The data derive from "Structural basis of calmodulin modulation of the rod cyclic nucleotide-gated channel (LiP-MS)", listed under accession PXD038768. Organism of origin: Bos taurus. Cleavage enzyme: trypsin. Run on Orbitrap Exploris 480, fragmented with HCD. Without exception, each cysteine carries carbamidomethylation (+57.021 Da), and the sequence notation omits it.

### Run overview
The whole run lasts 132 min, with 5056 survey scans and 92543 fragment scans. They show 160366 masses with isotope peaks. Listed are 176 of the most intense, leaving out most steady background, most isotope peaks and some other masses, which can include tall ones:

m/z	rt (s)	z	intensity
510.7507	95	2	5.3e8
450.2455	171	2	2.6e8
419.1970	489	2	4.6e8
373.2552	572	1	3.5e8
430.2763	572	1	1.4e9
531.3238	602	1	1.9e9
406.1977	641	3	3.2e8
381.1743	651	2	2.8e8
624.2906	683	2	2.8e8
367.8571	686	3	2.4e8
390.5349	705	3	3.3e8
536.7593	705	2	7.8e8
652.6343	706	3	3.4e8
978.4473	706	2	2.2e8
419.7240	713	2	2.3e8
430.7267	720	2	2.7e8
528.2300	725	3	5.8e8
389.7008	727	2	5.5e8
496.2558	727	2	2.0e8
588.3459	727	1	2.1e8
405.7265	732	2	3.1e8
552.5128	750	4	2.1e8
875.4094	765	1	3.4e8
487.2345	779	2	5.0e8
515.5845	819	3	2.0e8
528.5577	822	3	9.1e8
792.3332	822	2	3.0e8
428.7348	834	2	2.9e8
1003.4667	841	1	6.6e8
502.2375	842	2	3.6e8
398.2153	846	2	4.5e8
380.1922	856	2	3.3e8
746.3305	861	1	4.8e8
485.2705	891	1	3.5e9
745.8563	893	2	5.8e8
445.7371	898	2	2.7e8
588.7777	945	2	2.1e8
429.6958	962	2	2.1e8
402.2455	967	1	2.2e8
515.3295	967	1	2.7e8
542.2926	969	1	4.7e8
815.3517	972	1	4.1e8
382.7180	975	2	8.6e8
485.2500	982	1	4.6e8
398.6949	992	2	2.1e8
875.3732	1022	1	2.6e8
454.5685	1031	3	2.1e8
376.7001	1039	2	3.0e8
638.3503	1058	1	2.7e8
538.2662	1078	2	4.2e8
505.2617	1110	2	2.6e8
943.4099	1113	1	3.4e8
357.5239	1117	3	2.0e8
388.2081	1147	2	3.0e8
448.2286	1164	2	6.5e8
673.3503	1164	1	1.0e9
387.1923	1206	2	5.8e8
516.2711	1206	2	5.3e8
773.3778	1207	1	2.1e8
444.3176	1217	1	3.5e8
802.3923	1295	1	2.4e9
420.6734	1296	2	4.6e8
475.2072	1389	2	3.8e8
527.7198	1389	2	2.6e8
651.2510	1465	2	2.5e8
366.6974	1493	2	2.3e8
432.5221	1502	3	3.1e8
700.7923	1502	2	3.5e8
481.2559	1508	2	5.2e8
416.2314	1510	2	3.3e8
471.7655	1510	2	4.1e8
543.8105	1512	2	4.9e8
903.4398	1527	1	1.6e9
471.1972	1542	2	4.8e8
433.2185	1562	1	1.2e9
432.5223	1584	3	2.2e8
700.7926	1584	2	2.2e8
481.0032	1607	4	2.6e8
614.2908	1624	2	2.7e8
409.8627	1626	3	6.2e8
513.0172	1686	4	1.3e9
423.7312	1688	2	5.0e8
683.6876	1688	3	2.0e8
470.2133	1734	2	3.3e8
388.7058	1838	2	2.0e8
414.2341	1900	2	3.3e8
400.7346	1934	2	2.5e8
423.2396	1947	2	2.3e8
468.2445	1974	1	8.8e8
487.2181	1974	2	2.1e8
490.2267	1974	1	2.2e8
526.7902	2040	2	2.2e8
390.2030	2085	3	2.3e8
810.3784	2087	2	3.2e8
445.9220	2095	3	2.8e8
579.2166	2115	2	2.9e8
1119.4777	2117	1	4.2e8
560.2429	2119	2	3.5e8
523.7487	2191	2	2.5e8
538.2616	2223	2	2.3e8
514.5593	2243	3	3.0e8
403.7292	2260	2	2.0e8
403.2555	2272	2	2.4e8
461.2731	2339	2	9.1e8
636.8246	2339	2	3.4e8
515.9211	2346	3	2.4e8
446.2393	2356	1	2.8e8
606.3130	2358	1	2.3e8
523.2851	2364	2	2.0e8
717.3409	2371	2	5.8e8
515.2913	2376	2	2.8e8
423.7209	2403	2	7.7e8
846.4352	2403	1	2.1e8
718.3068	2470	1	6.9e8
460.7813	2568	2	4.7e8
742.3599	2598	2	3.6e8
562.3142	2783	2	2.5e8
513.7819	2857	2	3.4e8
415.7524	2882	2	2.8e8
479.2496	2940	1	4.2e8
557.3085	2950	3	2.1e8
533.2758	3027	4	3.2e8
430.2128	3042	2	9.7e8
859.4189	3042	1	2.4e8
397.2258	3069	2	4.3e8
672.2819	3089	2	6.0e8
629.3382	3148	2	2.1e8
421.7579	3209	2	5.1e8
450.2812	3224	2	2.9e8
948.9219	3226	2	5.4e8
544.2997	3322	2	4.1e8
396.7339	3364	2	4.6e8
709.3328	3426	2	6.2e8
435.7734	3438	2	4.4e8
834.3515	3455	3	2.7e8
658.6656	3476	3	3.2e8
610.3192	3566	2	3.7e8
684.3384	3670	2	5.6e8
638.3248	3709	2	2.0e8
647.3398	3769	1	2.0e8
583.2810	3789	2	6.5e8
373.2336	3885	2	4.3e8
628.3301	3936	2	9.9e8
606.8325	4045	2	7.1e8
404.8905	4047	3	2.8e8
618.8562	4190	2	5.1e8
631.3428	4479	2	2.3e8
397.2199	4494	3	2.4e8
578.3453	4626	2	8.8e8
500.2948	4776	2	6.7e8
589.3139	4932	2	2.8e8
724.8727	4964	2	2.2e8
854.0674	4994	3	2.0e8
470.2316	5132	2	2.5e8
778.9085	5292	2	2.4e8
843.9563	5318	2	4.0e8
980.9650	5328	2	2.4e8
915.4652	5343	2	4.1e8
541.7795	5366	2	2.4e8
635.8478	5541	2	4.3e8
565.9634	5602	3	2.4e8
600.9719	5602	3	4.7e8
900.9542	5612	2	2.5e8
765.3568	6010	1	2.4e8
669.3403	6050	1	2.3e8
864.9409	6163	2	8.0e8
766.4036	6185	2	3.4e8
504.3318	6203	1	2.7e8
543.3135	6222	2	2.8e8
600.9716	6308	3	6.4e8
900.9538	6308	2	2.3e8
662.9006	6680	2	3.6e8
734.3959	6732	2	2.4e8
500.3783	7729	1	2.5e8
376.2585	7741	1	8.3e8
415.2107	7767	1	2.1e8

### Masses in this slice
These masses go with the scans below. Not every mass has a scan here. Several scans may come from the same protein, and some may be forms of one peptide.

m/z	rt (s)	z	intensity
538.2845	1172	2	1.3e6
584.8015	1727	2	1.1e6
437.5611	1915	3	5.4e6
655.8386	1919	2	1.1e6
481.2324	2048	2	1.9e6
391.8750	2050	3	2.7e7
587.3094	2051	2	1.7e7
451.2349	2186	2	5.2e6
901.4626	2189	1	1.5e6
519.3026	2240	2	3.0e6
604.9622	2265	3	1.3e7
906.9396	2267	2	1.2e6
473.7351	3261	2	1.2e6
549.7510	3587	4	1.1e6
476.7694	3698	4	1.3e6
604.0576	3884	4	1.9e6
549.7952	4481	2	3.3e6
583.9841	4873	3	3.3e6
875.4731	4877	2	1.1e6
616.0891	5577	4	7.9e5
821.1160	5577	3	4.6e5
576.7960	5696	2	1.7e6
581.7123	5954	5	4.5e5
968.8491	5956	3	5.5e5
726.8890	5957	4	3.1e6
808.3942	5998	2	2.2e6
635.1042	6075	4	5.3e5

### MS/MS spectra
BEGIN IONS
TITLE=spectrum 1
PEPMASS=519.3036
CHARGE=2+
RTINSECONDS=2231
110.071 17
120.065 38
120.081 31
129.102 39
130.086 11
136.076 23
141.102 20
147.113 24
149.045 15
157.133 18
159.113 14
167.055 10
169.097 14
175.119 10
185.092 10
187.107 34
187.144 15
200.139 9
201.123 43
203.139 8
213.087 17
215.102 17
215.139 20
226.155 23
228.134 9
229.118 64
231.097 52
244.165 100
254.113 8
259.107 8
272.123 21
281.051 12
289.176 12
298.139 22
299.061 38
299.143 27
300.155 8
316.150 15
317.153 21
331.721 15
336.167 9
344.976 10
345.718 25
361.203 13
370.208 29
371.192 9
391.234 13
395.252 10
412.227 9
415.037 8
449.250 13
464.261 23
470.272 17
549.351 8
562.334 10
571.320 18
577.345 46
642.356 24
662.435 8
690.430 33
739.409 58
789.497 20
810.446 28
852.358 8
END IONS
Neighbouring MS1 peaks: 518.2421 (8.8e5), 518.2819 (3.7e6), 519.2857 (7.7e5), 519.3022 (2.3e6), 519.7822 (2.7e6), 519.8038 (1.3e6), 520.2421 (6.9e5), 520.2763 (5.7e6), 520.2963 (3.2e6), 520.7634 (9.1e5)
Matches:
1) KPTHIIVET, probability 98%
From: Sodium- and chloride-dependent taurine transporter (SLC6A6, Q9MZ34)
Assignments:
ion	m/z
Imm-H	110.071
y1	120.065
b2	226.155
y2-H2O	231.097
b5^2+	289.176
PTH internal	336.167
b6^2+	345.718
b7^2+	395.252
PTHI internal	449.250
b4	464.261
a5	549.351
PTHII internal	562.334
b5	577.345
a6	662.435
b6	690.430
b7	789.497

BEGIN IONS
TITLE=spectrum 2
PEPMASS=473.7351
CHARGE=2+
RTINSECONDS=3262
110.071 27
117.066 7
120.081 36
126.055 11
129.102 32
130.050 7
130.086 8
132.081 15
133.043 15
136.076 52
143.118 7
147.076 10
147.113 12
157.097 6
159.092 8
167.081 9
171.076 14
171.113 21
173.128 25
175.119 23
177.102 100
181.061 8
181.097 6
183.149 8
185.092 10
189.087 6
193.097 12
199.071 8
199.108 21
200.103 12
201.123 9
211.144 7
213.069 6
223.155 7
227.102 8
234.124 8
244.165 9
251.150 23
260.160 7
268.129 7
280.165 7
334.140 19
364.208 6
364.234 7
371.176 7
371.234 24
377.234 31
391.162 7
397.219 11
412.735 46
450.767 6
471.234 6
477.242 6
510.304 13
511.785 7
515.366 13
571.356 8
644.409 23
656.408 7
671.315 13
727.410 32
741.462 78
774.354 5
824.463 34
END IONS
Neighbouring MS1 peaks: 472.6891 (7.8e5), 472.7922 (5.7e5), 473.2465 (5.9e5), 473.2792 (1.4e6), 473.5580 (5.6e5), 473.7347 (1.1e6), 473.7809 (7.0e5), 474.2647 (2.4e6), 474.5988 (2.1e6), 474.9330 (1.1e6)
Matches:
1) ESGYLHIQ, probability 60%
From: Epoxide hydrolase 1 (EPHX1, A0A3Q1M9R4), if the peptide is right
Assignments:
ion	m/z
Imm-H	110.071
y1-NH3	130.050
Imm-Y	136.076
y1	147.076
a2	189.087
b2-H2O	199.071
y2	260.160
y3	397.219
y4	510.304

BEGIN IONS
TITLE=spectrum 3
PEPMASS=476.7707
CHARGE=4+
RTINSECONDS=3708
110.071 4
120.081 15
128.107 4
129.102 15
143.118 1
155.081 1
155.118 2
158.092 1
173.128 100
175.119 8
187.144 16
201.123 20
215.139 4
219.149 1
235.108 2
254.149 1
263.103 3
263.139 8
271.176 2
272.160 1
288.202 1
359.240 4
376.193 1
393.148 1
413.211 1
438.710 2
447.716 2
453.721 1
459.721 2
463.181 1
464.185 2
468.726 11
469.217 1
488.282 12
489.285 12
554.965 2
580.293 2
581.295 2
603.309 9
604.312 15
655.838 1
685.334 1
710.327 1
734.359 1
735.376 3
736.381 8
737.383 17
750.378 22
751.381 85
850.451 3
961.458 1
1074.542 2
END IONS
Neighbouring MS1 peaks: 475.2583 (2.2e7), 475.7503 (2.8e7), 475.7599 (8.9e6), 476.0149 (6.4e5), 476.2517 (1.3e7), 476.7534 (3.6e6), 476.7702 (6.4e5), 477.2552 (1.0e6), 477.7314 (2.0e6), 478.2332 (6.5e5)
Matches:
1) LKPGVVHVIDIDRGEEK, probability 65%
From: Aquaporin-4 (AQP4, O77750), if the peptide is right
Assignments:
ion	m/z
Imm-H	110.071
y1-H2O	129.102
y15^3+	554.965
y11^2+	655.838
y8	961.458
y9	1074.542

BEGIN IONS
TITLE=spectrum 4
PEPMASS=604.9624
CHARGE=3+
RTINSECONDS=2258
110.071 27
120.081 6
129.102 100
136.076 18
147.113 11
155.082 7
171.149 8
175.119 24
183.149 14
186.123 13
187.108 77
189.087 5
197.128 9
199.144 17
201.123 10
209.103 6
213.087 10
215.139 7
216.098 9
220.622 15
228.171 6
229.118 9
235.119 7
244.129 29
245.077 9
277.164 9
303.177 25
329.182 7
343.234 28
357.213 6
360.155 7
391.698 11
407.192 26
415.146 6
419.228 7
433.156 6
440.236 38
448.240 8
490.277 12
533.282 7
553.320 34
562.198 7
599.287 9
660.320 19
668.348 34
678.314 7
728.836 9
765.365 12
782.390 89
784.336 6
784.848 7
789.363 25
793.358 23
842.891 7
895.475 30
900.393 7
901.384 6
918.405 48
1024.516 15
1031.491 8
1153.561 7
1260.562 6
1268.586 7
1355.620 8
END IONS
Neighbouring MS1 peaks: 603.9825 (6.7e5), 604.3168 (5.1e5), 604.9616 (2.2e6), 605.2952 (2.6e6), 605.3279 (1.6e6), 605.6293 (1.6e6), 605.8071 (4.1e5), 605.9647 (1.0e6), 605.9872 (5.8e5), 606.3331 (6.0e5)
Matches:
1) KVETSDEEINDLHQR, probability 99%
From: Epoxide hydrolase 1 (EPHX1, A0A3Q1M9R4)
Assignments:
ion	m/z
Imm-H	110.071
y1	175.119
TS internal	189.087
VE-CO internal	201.123
y3^2+	220.622
b2	228.171
VE internal	229.118
DE internal	245.077
y4^2+	277.164
y2	303.177
b3	357.213
y6^2+	391.698
ETSD internal	433.156
y3	440.236
y7^2+	448.240
y4	553.320
precursor-NH3^3+	599.287
b6	660.320
y5	668.348
y11^2+	678.314
y12^2+	728.836
y6-NH3	765.365
y6	782.390
y13-NH3^2+	784.848
b7	789.363
y13^2+	793.358
y14^2+	842.891
y7	895.475
b8-H2O	900.393
b8-NH3	901.384
b8	918.405
y8	1024.516
b9	1031.491
y9	1153.561
b11	1260.562
y10	1268.586
y11	1355.620

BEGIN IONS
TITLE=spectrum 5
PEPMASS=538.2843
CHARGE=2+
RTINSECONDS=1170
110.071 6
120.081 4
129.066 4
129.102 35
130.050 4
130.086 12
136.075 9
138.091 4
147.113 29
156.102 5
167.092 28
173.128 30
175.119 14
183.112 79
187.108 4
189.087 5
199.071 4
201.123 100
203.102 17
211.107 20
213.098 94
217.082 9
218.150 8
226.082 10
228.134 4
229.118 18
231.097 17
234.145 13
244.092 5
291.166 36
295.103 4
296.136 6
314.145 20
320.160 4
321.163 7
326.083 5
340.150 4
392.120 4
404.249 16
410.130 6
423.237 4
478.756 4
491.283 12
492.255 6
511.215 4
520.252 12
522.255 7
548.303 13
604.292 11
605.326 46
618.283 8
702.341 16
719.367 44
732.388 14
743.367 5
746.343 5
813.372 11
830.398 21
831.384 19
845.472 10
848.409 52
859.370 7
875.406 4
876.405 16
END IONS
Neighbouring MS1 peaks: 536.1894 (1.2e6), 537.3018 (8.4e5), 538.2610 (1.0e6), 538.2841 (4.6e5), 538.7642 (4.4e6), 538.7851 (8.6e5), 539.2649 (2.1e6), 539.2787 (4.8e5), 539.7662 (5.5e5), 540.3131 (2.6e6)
Matches:
1) ITEKDDQVK, probability 90%
From: Sorting nexin-13 (SNX13, A0AAA9SQF4)
Assignments:
ion	m/z
y1-H2O	129.102
y1-NH3	130.086
y1	147.113
y5	604.292
y6	732.388

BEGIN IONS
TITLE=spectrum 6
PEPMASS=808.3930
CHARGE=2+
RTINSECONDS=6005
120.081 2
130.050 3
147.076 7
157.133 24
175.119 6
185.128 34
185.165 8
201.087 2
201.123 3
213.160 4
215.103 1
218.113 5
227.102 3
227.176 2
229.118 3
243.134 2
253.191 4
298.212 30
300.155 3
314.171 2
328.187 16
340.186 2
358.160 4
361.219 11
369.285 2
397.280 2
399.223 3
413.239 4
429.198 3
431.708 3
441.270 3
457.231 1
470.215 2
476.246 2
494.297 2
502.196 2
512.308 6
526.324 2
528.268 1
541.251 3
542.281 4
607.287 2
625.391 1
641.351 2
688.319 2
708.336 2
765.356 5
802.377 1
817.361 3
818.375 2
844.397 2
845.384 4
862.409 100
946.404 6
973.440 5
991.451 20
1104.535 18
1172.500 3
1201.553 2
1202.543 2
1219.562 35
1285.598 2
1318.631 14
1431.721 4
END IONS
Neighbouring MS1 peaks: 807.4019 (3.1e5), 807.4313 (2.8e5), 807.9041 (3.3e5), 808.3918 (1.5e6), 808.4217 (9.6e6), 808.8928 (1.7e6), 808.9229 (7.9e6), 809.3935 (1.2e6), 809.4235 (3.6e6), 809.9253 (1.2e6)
Matches:
1) GGHFAAFEEPELLAQ, probability 90%
From: Epoxide hydrolase 1 (EPHX1, A0A3Q1M9R4)
Assignments:
ion	m/z
Imm-F	120.081
y1-NH3	130.050
y1	147.076
y2-NH3	201.087
y2	218.113
y3-NH3	314.171
b5	470.215
b6	541.251
b7	688.319
b8	817.361
b9	946.404
b11	1172.500

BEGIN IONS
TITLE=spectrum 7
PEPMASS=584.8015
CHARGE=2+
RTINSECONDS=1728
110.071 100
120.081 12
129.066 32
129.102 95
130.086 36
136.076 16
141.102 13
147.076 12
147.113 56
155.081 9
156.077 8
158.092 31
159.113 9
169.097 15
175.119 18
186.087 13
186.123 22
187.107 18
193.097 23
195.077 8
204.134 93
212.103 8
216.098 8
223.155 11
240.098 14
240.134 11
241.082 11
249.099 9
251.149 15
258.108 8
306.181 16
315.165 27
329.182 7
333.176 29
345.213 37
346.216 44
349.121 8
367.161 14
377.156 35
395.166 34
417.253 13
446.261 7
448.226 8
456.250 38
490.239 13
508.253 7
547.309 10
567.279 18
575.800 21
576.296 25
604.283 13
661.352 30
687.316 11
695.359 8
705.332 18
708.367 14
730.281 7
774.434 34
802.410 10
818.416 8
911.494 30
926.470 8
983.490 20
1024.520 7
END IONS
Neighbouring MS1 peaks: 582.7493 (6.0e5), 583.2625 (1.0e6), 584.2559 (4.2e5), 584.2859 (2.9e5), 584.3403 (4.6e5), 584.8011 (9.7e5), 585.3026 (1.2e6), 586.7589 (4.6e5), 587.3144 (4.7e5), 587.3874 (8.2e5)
Matches:
1) EQHLNTLEGK, probability 99%
From: Clathrin coat assembly protein AP180 (SNAP91, A0AAA9SEM0)
Assignments:
ion	m/z
Imm-H	110.071
y1-H2O	129.102
y1-NH3	130.086
y1	147.113
y2-H2O	186.123
y2-NH3	187.107
y2	204.134
NT internal	216.098
HL-CO internal	223.155
b2-H2O	240.098
b2-NH3	241.082
HL internal	251.149
b2	258.108
y3-H2O	315.165
LNT internal	329.182
y3	333.176
b3-H2O	377.156
b3	395.166
y4	446.261
y8^2+	456.250
b4-H2O	490.239
b4	508.253
y5	547.309
precursor-H2O^2+	575.800
b5-H2O	604.283
y6	661.352
b6-H2O	705.332
y7	774.434
b7-H2O	818.416
y8	911.494

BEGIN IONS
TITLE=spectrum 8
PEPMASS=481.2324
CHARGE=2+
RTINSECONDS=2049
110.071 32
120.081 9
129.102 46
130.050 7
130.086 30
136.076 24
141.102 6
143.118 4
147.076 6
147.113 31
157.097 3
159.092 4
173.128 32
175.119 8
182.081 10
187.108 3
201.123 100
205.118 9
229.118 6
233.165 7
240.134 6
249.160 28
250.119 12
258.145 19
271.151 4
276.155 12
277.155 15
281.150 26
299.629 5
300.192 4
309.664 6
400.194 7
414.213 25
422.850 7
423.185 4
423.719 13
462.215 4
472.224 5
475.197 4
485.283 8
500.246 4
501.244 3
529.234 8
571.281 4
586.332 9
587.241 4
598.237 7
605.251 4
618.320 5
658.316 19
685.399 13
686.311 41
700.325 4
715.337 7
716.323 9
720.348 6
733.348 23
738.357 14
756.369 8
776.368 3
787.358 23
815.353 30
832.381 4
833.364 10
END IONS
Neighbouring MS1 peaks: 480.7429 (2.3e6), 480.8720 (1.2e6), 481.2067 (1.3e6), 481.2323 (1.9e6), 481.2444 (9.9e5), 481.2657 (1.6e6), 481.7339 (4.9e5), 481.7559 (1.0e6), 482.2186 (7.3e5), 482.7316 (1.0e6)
Matches:
1) DIDRGEEK, probability 99%
From: Aquaporin-4 (AQP4, O77750)
Assignments:
ion	m/z
y1-H2O	129.102
y1-NH3	130.086
y1	147.113
a2	201.123
b2	229.118
y2-H2O	258.145
y2	276.155
y5^2+	309.664
y7^2+	423.719
y4	462.215
precursor-H2O^2+	472.224
b4	500.246
y5	618.320
a6	658.316
b6	686.311
y6-H2O	715.337
y6-NH3	716.323
y6	733.348
a7	787.358
b7	815.353

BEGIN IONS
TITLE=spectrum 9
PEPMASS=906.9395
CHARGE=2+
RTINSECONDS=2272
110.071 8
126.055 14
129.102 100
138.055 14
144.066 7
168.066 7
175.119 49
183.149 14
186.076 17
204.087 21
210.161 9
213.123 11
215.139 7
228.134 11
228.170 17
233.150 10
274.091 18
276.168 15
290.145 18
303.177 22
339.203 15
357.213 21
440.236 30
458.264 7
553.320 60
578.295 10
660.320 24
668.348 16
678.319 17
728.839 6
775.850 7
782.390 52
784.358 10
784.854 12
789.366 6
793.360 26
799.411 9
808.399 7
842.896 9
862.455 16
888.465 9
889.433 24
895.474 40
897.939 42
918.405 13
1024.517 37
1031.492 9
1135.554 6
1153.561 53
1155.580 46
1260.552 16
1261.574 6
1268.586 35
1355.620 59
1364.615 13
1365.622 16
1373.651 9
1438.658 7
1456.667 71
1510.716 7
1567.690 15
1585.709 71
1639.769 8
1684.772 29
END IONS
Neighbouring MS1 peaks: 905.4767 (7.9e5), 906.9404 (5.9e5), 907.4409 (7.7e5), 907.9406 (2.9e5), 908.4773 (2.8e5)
The same neutral mass as scan 4, in a different charge state and at about the same time. Recurring here: that scan's y8, y9, y10, y11, y11^2+, y12^2+, y13^2+ and y14^2+.
Matches:
1) KVETSDEEINDLHQR, probability 99%
From: Epoxide hydrolase 1 (EPHX1, A0A3Q1M9R4)
Assignments:
ion	m/z
Imm-H	110.071
y1	175.119
b2-H2O	210.161
IN internal	228.134
b2	228.170
y2	303.177
b3-H2O	339.203
b3	357.213
y3	440.236
b4	458.264
y4	553.320
b6	660.320
y5	668.348
y11^2+	678.319
y12^2+	728.839
y6	782.390
y13-H2O^2+	784.358
y13-H2O^2+ isotope	784.854
b7	789.366
y13^2+	793.360
y14^2+	842.896
y7	895.474
precursor-H2O^2+	897.939
b8	918.405
y8	1024.517
b9	1031.492
y9-H2O	1135.554
y9	1153.561
b11	1260.552
y10	1268.586
y11	1355.620
b12	1373.651
y12-H2O	1438.658
y12	1456.667
y13-H2O	1567.690
y13	1585.709
y14	1684.772

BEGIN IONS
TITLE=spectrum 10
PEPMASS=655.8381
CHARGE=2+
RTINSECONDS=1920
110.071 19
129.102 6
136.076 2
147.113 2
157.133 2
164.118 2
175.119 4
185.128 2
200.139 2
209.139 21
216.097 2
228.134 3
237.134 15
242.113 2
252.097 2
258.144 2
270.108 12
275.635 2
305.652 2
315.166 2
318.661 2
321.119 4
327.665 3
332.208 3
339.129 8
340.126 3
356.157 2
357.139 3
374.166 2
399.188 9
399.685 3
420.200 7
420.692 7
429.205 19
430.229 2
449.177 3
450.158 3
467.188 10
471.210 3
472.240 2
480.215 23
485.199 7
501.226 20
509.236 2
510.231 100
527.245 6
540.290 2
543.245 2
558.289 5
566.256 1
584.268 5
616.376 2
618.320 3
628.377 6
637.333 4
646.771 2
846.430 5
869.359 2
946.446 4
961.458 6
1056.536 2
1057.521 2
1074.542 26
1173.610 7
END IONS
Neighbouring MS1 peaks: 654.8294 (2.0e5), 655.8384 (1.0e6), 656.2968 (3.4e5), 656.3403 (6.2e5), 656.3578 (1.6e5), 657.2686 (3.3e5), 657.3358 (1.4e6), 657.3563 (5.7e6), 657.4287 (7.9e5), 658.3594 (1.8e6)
Matches:
1) HVIDIDRGEEK, probability 99%
From: Aquaporin-4 (AQP4, O77750)
Assignments:
ion	m/z
Imm-H	110.071
y1-H2O	129.102
y1	147.113
a2	209.139
b2	237.134
y2-H2O	258.144
b3-H2O	332.208
y5	618.320
y7	846.430
y8	961.458
y9-H2O	1056.536
y9-NH3	1057.521
y9	1074.542
y10	1173.610

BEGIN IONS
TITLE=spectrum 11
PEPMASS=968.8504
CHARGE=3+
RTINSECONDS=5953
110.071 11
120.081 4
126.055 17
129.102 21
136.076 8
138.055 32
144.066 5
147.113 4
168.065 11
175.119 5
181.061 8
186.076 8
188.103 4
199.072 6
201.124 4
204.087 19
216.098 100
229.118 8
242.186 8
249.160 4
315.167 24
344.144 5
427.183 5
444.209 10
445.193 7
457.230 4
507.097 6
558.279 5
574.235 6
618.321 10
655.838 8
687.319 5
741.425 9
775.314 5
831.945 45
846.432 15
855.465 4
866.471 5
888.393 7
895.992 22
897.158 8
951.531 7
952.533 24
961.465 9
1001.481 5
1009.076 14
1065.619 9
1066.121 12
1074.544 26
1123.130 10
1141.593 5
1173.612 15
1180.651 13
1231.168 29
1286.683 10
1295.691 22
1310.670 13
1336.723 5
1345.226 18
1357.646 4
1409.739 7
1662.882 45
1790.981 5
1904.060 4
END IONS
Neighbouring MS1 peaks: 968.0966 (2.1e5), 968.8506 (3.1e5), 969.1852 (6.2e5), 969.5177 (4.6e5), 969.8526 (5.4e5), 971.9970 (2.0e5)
Compared with scan 10, this peptide measures about 1593.87 Da heavier. Recurring here: that scan's y1, y5, y7, y8, y9 and y10.
Matches:
1) SQVETDDLILKPGVVHVIDIDRGEEK, probability 99%
From: Aquaporin-4 (AQP4, O77750)
Assignments:
ion	m/z
Imm-H	110.071
y1-H2O	129.102
y1	147.113
a2	188.103
b2-NH3	199.072
VE-CO internal	201.124
b2	216.098
VE internal	229.118
LK internal	242.186
b3	315.167
DDL internal	344.144
b4-NH3	427.183
b4	444.209
y4-NH3	445.193
DDLI internal	457.230
y5	618.321
y11^2+	655.838
b7	775.314
y15^2+	831.945
y7	846.432
b16^2+	866.471
b8	888.393
y16^2+	895.992
y24^3+	897.158
y17^2+	952.533
y8	961.465
b9	1001.481
y18^2+	1009.076
y19^2+	1065.619
y19^2+ isotope	1066.121
y9	1074.544
y20^2+	1123.130
y10	1173.612
y21^2+	1180.651
y22^2+	1231.168
y23-H2O^2+	1286.683
y23^2+	1295.691
y11	1310.670
y24-NH3^2+	1336.723
y24^2+	1345.226
y12	1409.739
y15	1662.882
y16	1790.981
y17	1904.060

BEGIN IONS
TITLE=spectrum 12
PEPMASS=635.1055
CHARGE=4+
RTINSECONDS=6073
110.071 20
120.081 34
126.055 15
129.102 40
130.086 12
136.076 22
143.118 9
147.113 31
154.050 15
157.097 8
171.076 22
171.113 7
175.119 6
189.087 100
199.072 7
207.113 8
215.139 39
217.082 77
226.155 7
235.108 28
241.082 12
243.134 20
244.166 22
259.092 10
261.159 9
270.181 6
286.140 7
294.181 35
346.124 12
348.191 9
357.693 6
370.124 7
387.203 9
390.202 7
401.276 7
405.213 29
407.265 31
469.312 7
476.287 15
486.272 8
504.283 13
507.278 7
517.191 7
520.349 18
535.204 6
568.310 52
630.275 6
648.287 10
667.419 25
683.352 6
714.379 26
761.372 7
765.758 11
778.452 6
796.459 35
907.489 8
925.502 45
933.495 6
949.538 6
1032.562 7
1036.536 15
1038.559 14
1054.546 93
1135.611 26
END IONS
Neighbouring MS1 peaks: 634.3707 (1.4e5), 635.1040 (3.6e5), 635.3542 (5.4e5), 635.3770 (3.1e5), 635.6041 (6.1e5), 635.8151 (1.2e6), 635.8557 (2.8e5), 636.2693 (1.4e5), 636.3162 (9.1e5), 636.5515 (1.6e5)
Matches:
1) IEGLDIHFIHVKPPNLPSGQTPK, probability 90%
From: Epoxide hydrolase 1 (EPHX1, A0A3Q1M9R4)
Assignments:
ion	m/z
Imm-H	110.071
Imm-F	120.081
y1-H2O	129.102
y1-NH3	130.086
y1	147.113
a2	215.139
y2-H2O	226.155
b2	243.134
y2	244.166
GLD internal	286.140
y7^2+	357.693
y11^2+	568.310
y7	714.379
y21^3+	765.758
b9	1038.559
y11	1135.611

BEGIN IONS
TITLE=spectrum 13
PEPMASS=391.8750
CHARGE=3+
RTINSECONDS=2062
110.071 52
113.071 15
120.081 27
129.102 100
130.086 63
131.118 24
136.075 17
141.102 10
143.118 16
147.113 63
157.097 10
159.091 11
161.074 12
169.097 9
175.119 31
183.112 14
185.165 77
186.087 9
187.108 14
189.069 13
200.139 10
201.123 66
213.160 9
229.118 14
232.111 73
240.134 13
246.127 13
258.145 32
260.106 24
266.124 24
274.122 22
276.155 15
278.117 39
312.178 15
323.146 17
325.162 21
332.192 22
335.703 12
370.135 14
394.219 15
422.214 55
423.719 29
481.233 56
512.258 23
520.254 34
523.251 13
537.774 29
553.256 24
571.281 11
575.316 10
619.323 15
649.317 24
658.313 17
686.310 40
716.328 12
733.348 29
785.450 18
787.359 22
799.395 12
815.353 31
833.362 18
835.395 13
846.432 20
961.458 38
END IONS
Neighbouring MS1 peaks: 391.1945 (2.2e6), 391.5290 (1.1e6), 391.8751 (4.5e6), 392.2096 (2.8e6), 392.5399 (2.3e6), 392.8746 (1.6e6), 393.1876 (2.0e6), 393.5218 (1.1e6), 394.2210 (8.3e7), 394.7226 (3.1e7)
Relative to scan 10, this peptide measures about 137.06 Da lighter. Shared peaks include that scan's y1, y7 and y8.
Matches:
1) VIDIDRGEEK, probability 99%
From: Aquaporin-4 (AQP4, O77750)
Assignments:
ion	m/z
y1-H2O	129.102
y1-NH3	130.086
y1	147.113
a2	185.165
b2	213.160
y2-H2O	258.145
y2	276.155
y7^2+	423.719
y8^2+	481.233
y9^2+	537.774
y6-NH3	716.328
y6	733.348
y7	846.432
y8	961.458

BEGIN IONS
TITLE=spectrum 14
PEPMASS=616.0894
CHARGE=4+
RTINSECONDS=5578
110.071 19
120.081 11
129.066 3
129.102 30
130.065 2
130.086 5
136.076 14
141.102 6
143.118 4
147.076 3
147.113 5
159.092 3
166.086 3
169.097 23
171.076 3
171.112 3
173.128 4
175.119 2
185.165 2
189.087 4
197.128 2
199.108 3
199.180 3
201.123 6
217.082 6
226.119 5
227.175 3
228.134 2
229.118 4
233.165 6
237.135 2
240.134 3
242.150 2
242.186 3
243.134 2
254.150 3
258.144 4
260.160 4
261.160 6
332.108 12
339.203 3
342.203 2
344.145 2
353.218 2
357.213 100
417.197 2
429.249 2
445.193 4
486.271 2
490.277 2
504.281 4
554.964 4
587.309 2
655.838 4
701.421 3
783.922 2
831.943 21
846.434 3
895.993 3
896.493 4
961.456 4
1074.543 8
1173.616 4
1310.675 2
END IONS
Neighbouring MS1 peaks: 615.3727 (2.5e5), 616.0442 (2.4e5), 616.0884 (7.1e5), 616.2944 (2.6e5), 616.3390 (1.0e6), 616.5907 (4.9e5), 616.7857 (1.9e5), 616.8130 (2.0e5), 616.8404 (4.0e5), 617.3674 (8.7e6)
Compared with scan 11, this peptide measures about 443.20 Da lighter. The peaks in common include scan 11's y7, y8, y9, y10, y11, y11^2+, y15^2+ and y16^2+. Moved by the same mass: scan 11's b7 to 332.108 (b3 here), b8 to 445.193 (b4 here).
Matches:
1) TDDLILKPGVVHVIDIDRGEEK, probability 99%
From: Aquaporin-4 (AQP4, O77750)
Assignments:
ion	m/z
Imm-H	110.071
y1-H2O	129.102
y1-NH3	130.086
y1	147.113
a2	189.087
b2	217.082
PGV internal	254.150
y2-H2O	258.144
b3	332.108
DLI internal	342.203
DDL internal	344.145
PGVV internal	353.218
a4	417.197
b4	445.193
PGVVH internal	490.277
y15^3+	554.964
y10^2+	587.309
y11^2+	655.838
y15^2+	831.943
y7	846.434
y16^2+	895.993
y16^2+ isotope	896.493
y8	961.456
y9	1074.543
y10	1173.616
y11	1310.675

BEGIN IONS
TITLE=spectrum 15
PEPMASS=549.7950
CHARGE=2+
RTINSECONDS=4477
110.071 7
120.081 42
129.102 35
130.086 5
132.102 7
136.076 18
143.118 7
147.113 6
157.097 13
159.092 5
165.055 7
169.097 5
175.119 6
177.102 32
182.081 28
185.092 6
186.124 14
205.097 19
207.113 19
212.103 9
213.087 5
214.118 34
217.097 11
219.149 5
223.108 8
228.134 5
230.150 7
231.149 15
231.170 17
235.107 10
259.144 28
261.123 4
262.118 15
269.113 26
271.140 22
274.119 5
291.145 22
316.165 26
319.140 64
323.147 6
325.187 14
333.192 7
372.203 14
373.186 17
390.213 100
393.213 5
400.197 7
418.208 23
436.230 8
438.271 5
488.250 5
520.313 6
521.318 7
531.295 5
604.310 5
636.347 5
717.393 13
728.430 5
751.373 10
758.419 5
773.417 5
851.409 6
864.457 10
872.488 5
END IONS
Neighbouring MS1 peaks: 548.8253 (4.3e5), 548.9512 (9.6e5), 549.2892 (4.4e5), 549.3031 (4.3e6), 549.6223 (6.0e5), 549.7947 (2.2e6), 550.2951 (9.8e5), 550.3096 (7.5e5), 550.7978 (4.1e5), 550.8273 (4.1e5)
Matches:
1) TKYPNLISY, probability 85%
From: Epoxide hydrolase 1 (EPHX1, A0A3Q1M9R4)
Assignments:
ion	m/z
Imm-Y	136.076
y1	182.081
b2	230.150
y2	269.113
b3	393.213
b5	604.310
b6	717.393

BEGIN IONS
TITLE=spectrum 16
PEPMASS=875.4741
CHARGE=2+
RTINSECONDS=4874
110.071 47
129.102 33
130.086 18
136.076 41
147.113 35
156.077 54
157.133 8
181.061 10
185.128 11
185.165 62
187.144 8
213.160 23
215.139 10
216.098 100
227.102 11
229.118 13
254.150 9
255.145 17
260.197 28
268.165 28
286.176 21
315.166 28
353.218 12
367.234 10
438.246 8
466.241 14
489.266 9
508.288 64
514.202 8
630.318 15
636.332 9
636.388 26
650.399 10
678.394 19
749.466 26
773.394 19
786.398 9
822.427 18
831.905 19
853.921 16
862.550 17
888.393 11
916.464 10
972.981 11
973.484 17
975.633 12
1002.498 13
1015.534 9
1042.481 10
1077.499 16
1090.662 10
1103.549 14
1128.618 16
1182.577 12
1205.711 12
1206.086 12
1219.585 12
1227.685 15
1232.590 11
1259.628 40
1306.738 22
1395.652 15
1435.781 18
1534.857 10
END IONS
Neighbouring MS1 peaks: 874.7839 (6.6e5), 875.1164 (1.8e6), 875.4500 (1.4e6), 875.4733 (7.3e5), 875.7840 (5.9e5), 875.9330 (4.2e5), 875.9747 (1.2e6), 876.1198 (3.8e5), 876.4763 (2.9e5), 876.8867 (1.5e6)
Relative to scan 11, this peptide measures about 1154.60 Da lighter. The peaks in common include scan 11's b2, b3 and b8. Moved by the same mass: scan 11's y11 to 156.077 (y1 here), y12 to 255.145 (y2 here), y15 to 508.288 (y5 here), y16 to 636.388 (y6 here), y17 to 749.466 (y7 here).
Matches:
1) SQVETDDLILKPGVVH, probability 99%
From: Aquaporin-4 (AQP4, O77750)
Assignments:
ion	m/z
Imm-H	110.071
y1	156.077
b2	216.098
PGV internal	254.150
y2	255.145
b3	315.166
PGVV internal	353.218
y5	508.288
y6	636.388
y7	749.466
y8	862.550
b8	888.393
y9	975.633
y10	1090.662
y12	1306.738
y13	1435.781
y14	1534.857

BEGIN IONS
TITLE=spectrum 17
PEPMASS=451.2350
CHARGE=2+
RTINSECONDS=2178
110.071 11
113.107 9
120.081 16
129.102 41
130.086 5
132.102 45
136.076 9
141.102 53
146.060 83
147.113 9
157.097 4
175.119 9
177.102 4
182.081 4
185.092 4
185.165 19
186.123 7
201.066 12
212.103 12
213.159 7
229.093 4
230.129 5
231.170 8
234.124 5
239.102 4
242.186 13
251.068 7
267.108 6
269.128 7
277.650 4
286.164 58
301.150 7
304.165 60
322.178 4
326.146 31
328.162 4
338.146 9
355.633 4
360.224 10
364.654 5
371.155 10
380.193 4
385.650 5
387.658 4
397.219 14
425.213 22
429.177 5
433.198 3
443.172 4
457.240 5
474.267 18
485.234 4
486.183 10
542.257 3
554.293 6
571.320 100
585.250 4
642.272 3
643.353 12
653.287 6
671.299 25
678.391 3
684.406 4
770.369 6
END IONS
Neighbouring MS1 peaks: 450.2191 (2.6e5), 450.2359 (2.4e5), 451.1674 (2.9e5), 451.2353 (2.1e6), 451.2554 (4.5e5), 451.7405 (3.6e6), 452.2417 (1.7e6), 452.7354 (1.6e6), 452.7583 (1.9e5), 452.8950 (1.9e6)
Matches:
1) GKDPSGEVL, probability 85%
From: Aquaporin-4 (AQP4, O77750)
Assignments:
ion	m/z
y1	132.102
b2	186.123
y2-H2O	213.159
y2	231.170
b3	301.150
b4-H2O	380.193
a5	457.240
b5	485.234
b6	542.257
b7-H2O	653.287
b7	671.299
b8	770.369

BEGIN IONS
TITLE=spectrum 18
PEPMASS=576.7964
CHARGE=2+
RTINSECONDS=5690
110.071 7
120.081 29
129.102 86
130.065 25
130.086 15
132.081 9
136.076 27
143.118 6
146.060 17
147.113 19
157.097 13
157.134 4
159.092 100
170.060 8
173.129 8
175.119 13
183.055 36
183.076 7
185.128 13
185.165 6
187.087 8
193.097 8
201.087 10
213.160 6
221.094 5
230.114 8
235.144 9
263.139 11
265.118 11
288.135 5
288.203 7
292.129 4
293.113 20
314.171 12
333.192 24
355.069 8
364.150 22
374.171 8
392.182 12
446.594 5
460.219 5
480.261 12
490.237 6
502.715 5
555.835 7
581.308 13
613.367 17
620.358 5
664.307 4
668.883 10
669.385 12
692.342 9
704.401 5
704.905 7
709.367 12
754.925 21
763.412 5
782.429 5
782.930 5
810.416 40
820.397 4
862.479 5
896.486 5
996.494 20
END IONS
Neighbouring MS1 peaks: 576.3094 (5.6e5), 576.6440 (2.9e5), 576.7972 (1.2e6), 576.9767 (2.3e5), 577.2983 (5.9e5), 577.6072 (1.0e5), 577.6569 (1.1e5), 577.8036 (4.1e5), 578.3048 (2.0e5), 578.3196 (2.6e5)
Matches:
1) GVWTQTFWK, probability 99%
From: Aquaporin-4 (AQP4, O77750)
Assignments:
ion	m/z
Imm-F	120.081
a2	129.102
y1-NH3	130.086
y1	147.113
b2	157.097
Imm-W	159.092
TQ internal	230.114
WT internal	288.135
y2	333.192
y3	480.261
y7-NH3^2+	490.237
y4	581.308
y5-NH3	692.342
y5	709.367
y6	810.416
b7	820.397
y7	996.494

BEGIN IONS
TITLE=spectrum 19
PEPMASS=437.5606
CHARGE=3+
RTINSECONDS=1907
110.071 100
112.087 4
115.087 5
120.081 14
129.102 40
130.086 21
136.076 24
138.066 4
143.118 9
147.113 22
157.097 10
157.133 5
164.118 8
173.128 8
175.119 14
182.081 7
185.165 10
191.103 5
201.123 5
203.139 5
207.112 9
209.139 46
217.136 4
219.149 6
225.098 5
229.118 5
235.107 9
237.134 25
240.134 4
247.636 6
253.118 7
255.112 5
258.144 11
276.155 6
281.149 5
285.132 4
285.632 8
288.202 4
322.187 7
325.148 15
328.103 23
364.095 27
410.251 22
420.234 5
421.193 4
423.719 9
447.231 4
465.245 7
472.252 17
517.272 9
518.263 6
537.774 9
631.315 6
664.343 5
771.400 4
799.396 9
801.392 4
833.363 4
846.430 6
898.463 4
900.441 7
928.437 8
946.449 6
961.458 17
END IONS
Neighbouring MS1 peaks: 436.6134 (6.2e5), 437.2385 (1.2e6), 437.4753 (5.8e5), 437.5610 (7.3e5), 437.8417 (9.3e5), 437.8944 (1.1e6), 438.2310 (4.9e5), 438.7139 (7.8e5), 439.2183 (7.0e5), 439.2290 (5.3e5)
The same neutral mass as scan 10, at another charge and at about the same time. The peaks in common include scan 10's b2, y1, y7 and y8.
Matches:
1) HVIDIDRGEEK, probability 99%
From: Aquaporin-4 (AQP4, O77750)
Assignments:
ion	m/z
Imm-H	110.071
Imm-R-NH3	112.087
y1-H2O	129.102
y1-NH3	130.086
y1	147.113
a2	209.139
b2	237.134
y2-H2O	258.144
y2	276.155
y7^2+	423.719
b4-H2O	447.231
b4	465.245
b9^2+	518.263
y9^2+	537.774
y7	846.430
y8	961.458

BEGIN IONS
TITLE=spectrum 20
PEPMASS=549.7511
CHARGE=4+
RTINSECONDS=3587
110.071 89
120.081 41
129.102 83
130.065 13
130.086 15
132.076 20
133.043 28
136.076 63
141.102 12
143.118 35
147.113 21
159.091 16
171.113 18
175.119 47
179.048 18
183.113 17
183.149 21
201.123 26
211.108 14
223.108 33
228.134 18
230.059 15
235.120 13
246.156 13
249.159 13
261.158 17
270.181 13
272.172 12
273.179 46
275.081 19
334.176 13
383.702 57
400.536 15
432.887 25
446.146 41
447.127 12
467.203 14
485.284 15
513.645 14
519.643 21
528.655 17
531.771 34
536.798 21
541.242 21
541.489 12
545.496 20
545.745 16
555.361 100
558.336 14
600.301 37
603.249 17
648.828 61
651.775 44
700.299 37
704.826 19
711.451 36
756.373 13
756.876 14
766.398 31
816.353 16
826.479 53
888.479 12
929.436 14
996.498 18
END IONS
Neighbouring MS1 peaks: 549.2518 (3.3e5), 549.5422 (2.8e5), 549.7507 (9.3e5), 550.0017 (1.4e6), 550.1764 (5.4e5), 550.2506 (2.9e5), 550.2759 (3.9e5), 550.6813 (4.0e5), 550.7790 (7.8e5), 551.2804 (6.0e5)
Matches:
1) CNHSWNTPHCLEDTLRR, probability 90%
From: Sodium- and chloride-dependent taurine transporter (SLC6A6, Q9MZ34)
Assignments:
ion	m/z
Imm-H	110.071
a1	133.043
Imm-W	159.091
y1	175.119
y4^2+	273.179
b2	275.081
y9^3+	400.536
y10^3+	432.887
y8^2+	531.771
precursor-NH3^4+	545.496
precursor-NH3^4+ isotope	545.745
y9^2+	600.301
y10^2+	648.828
y12^2+	756.373
y12^2+ isotope	756.876

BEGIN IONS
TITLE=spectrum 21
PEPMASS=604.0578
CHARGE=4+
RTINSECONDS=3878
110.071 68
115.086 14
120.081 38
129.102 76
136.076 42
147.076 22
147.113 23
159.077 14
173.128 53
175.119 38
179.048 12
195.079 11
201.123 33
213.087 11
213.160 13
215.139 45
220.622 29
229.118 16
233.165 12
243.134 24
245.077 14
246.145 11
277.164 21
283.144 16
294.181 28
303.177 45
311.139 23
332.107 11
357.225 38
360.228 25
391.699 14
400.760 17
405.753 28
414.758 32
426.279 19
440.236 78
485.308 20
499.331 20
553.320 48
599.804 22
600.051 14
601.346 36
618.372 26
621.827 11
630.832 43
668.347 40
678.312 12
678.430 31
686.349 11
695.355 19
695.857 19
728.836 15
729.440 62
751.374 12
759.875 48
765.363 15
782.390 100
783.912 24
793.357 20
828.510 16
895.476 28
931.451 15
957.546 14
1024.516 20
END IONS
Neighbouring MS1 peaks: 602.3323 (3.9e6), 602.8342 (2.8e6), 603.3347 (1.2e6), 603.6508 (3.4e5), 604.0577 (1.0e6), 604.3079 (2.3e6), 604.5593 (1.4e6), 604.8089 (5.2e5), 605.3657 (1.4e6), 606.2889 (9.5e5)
Against scan 4, the neutral mass is about 600.34 Da heavier. The peaks in common include scan 4's y5, y6, y6^2+, y7, y8, y11^2+, y12^2+ and y13^2+. Moved by the same mass: that scan's b2 to 828.510 (b7 here), b3 to 957.546 (b8 here).
Matches:
1) SIRPFKVETSDEEINDLHQR, probability 99%
From: Epoxide hydrolase 1 (EPHX1, A0A3Q1M9R4)
Assignments:
ion	m/z
Imm-H	110.071
Imm-F	120.081
a2	173.128
y1	175.119
b2	201.123
EI-CO internal	215.139
y3^2+	220.622
VE internal	229.118
EI internal	243.134
DE internal	245.077
y4^2+	277.164
y2	303.177
SDE internal	332.107
b3	357.225
y6^2+	391.699
b7-H2O^2+	405.753
b7^2+	414.758
y3	440.236
y4	553.320
precursor-NH3^4+	599.804
precursor-NH3^4+ isotope	600.051
b5	601.346
b11-H2O^2+	621.827
b11^2+	630.832
y5	668.347
y11^2+	678.312
b12^2+	695.355
b12^2+ isotope	695.857
y12^2+	728.836
b6	729.440
b13^2+	759.875
y6-NH3	765.363
y6	782.390
y13^2+	793.357
b7	828.510
y7	895.476
b8	957.546
y8	1024.516

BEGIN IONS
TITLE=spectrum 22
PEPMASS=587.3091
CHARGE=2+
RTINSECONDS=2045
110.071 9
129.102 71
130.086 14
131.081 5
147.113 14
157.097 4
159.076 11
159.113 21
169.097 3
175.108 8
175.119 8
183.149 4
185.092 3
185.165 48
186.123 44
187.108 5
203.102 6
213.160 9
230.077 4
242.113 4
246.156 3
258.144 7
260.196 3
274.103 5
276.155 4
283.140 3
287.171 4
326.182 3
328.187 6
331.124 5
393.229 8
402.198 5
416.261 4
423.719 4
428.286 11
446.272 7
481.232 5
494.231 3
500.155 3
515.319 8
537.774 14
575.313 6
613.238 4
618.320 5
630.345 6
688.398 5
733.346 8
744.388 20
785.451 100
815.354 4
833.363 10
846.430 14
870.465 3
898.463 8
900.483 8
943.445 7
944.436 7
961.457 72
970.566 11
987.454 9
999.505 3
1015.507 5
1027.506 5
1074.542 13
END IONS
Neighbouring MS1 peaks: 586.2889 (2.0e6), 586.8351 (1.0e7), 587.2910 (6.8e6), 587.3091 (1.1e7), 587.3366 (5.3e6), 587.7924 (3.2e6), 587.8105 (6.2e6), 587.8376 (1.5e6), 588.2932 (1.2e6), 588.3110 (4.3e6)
The same neutral mass as scan 13, at another charge and at about the same time. The peaks in common include that scan's y1, y2, y6, y7, y7^2+, y8, y8^2+ and y9^2+.
Matches:
1) VIDIDRGEEK, probability 99%
From: Aquaporin-4 (AQP4, O77750)
Assignments:
ion	m/z
y1-H2O	129.102
y1-NH3	130.086
y1	147.113
a2	185.165
b2	213.160
y2-H2O	258.144
y2	276.155
b3	328.187
y7^2+	423.719
y8^2+	481.232
y9^2+	537.774
y5	618.320
y6	733.346
y7	846.430
a8	870.465
b8	898.463
y8-H2O	943.445
y8-NH3	944.436
y8	961.457
a9	999.505
b9	1027.506
y9	1074.542

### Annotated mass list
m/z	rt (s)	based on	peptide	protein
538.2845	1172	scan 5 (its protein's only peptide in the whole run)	ITEKDDQVK	SNX13 (rests on one peptide)
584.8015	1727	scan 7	EQHLNTLEGK	SNAP91
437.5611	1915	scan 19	HVIDIDRGEEK	AQP4
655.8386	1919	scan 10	HVIDIDRGEEK	AQP4
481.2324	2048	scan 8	DIDRGEEK	AQP4
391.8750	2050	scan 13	VIDIDRGEEK	AQP4
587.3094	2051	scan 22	VIDIDRGEEK	AQP4
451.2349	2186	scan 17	GKDPSGEVL	AQP4
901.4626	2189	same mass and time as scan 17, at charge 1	GKDPSGEVL	AQP4
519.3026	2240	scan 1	KPTHIIVET	SLC6A6
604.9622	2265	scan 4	KVETSDEEINDLHQR	EPHX1
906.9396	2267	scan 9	KVETSDEEINDLHQR	EPHX1
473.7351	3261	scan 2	ESGYLHIQ (uncertain)	EPHX1, if the peptide is right
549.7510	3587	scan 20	CNHSWNTPHCLEDTLRR	SLC6A6
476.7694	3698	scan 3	LKPGVVHVIDIDRGEEK (uncertain)	AQP4, if the peptide is right
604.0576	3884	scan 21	SIRPFKVETSDEEINDLHQR	EPHX1
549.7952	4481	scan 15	TKYPNLISY	EPHX1
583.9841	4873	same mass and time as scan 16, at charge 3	SQVETDDLILKPGVVH	AQP4
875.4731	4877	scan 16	SQVETDDLILKPGVVH	AQP4
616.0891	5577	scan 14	TDDLILKPGVVHVIDIDRGEEK	AQP4
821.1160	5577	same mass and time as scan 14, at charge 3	TDDLILKPGVVHVIDIDRGEEK	AQP4
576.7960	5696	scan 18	GVWTQTFWK	AQP4
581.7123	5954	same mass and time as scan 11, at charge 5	SQVETDDLILKPGVVHVIDIDRGEEK	AQP4
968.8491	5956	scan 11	SQVETDDLILKPGVVHVIDIDRGEEK	AQP4
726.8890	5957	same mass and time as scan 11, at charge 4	SQVETDDLILKPGVVHVIDIDRGEEK	AQP4
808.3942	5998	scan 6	GGHFAAFEEPELLAQ	EPHX1
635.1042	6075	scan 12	IEGLDIHFIHVKPPNLPSGQTPK	EPHX1

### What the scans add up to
- Scans 1 and 20: 2 peptides of Sodium- and chloride-dependent taurine transporter (SLC6A6, Q9MZ34). These scans cover residues 162-178 and 610-618 of its 620 residues.
- Scans 4, 6, 9, 12, 15 and 21: 5 peptides of Epoxide hydrolase 1 (EPHX1, A0A3Q1M9R4). These scans cover residues 106-125, 179-201, 470-478 and 484-498 of its 510 residues. Scan 2 may belong here too.
- Scans 8, 10, 11, 13, 14, 16, 17, 18, 19 and 22: 8 peptides of Aquaporin-4 (AQP4, O77750). These scans cover residues 28-36, 285-310 and 312-320 of its 323 residues. Scan 3 may belong here too.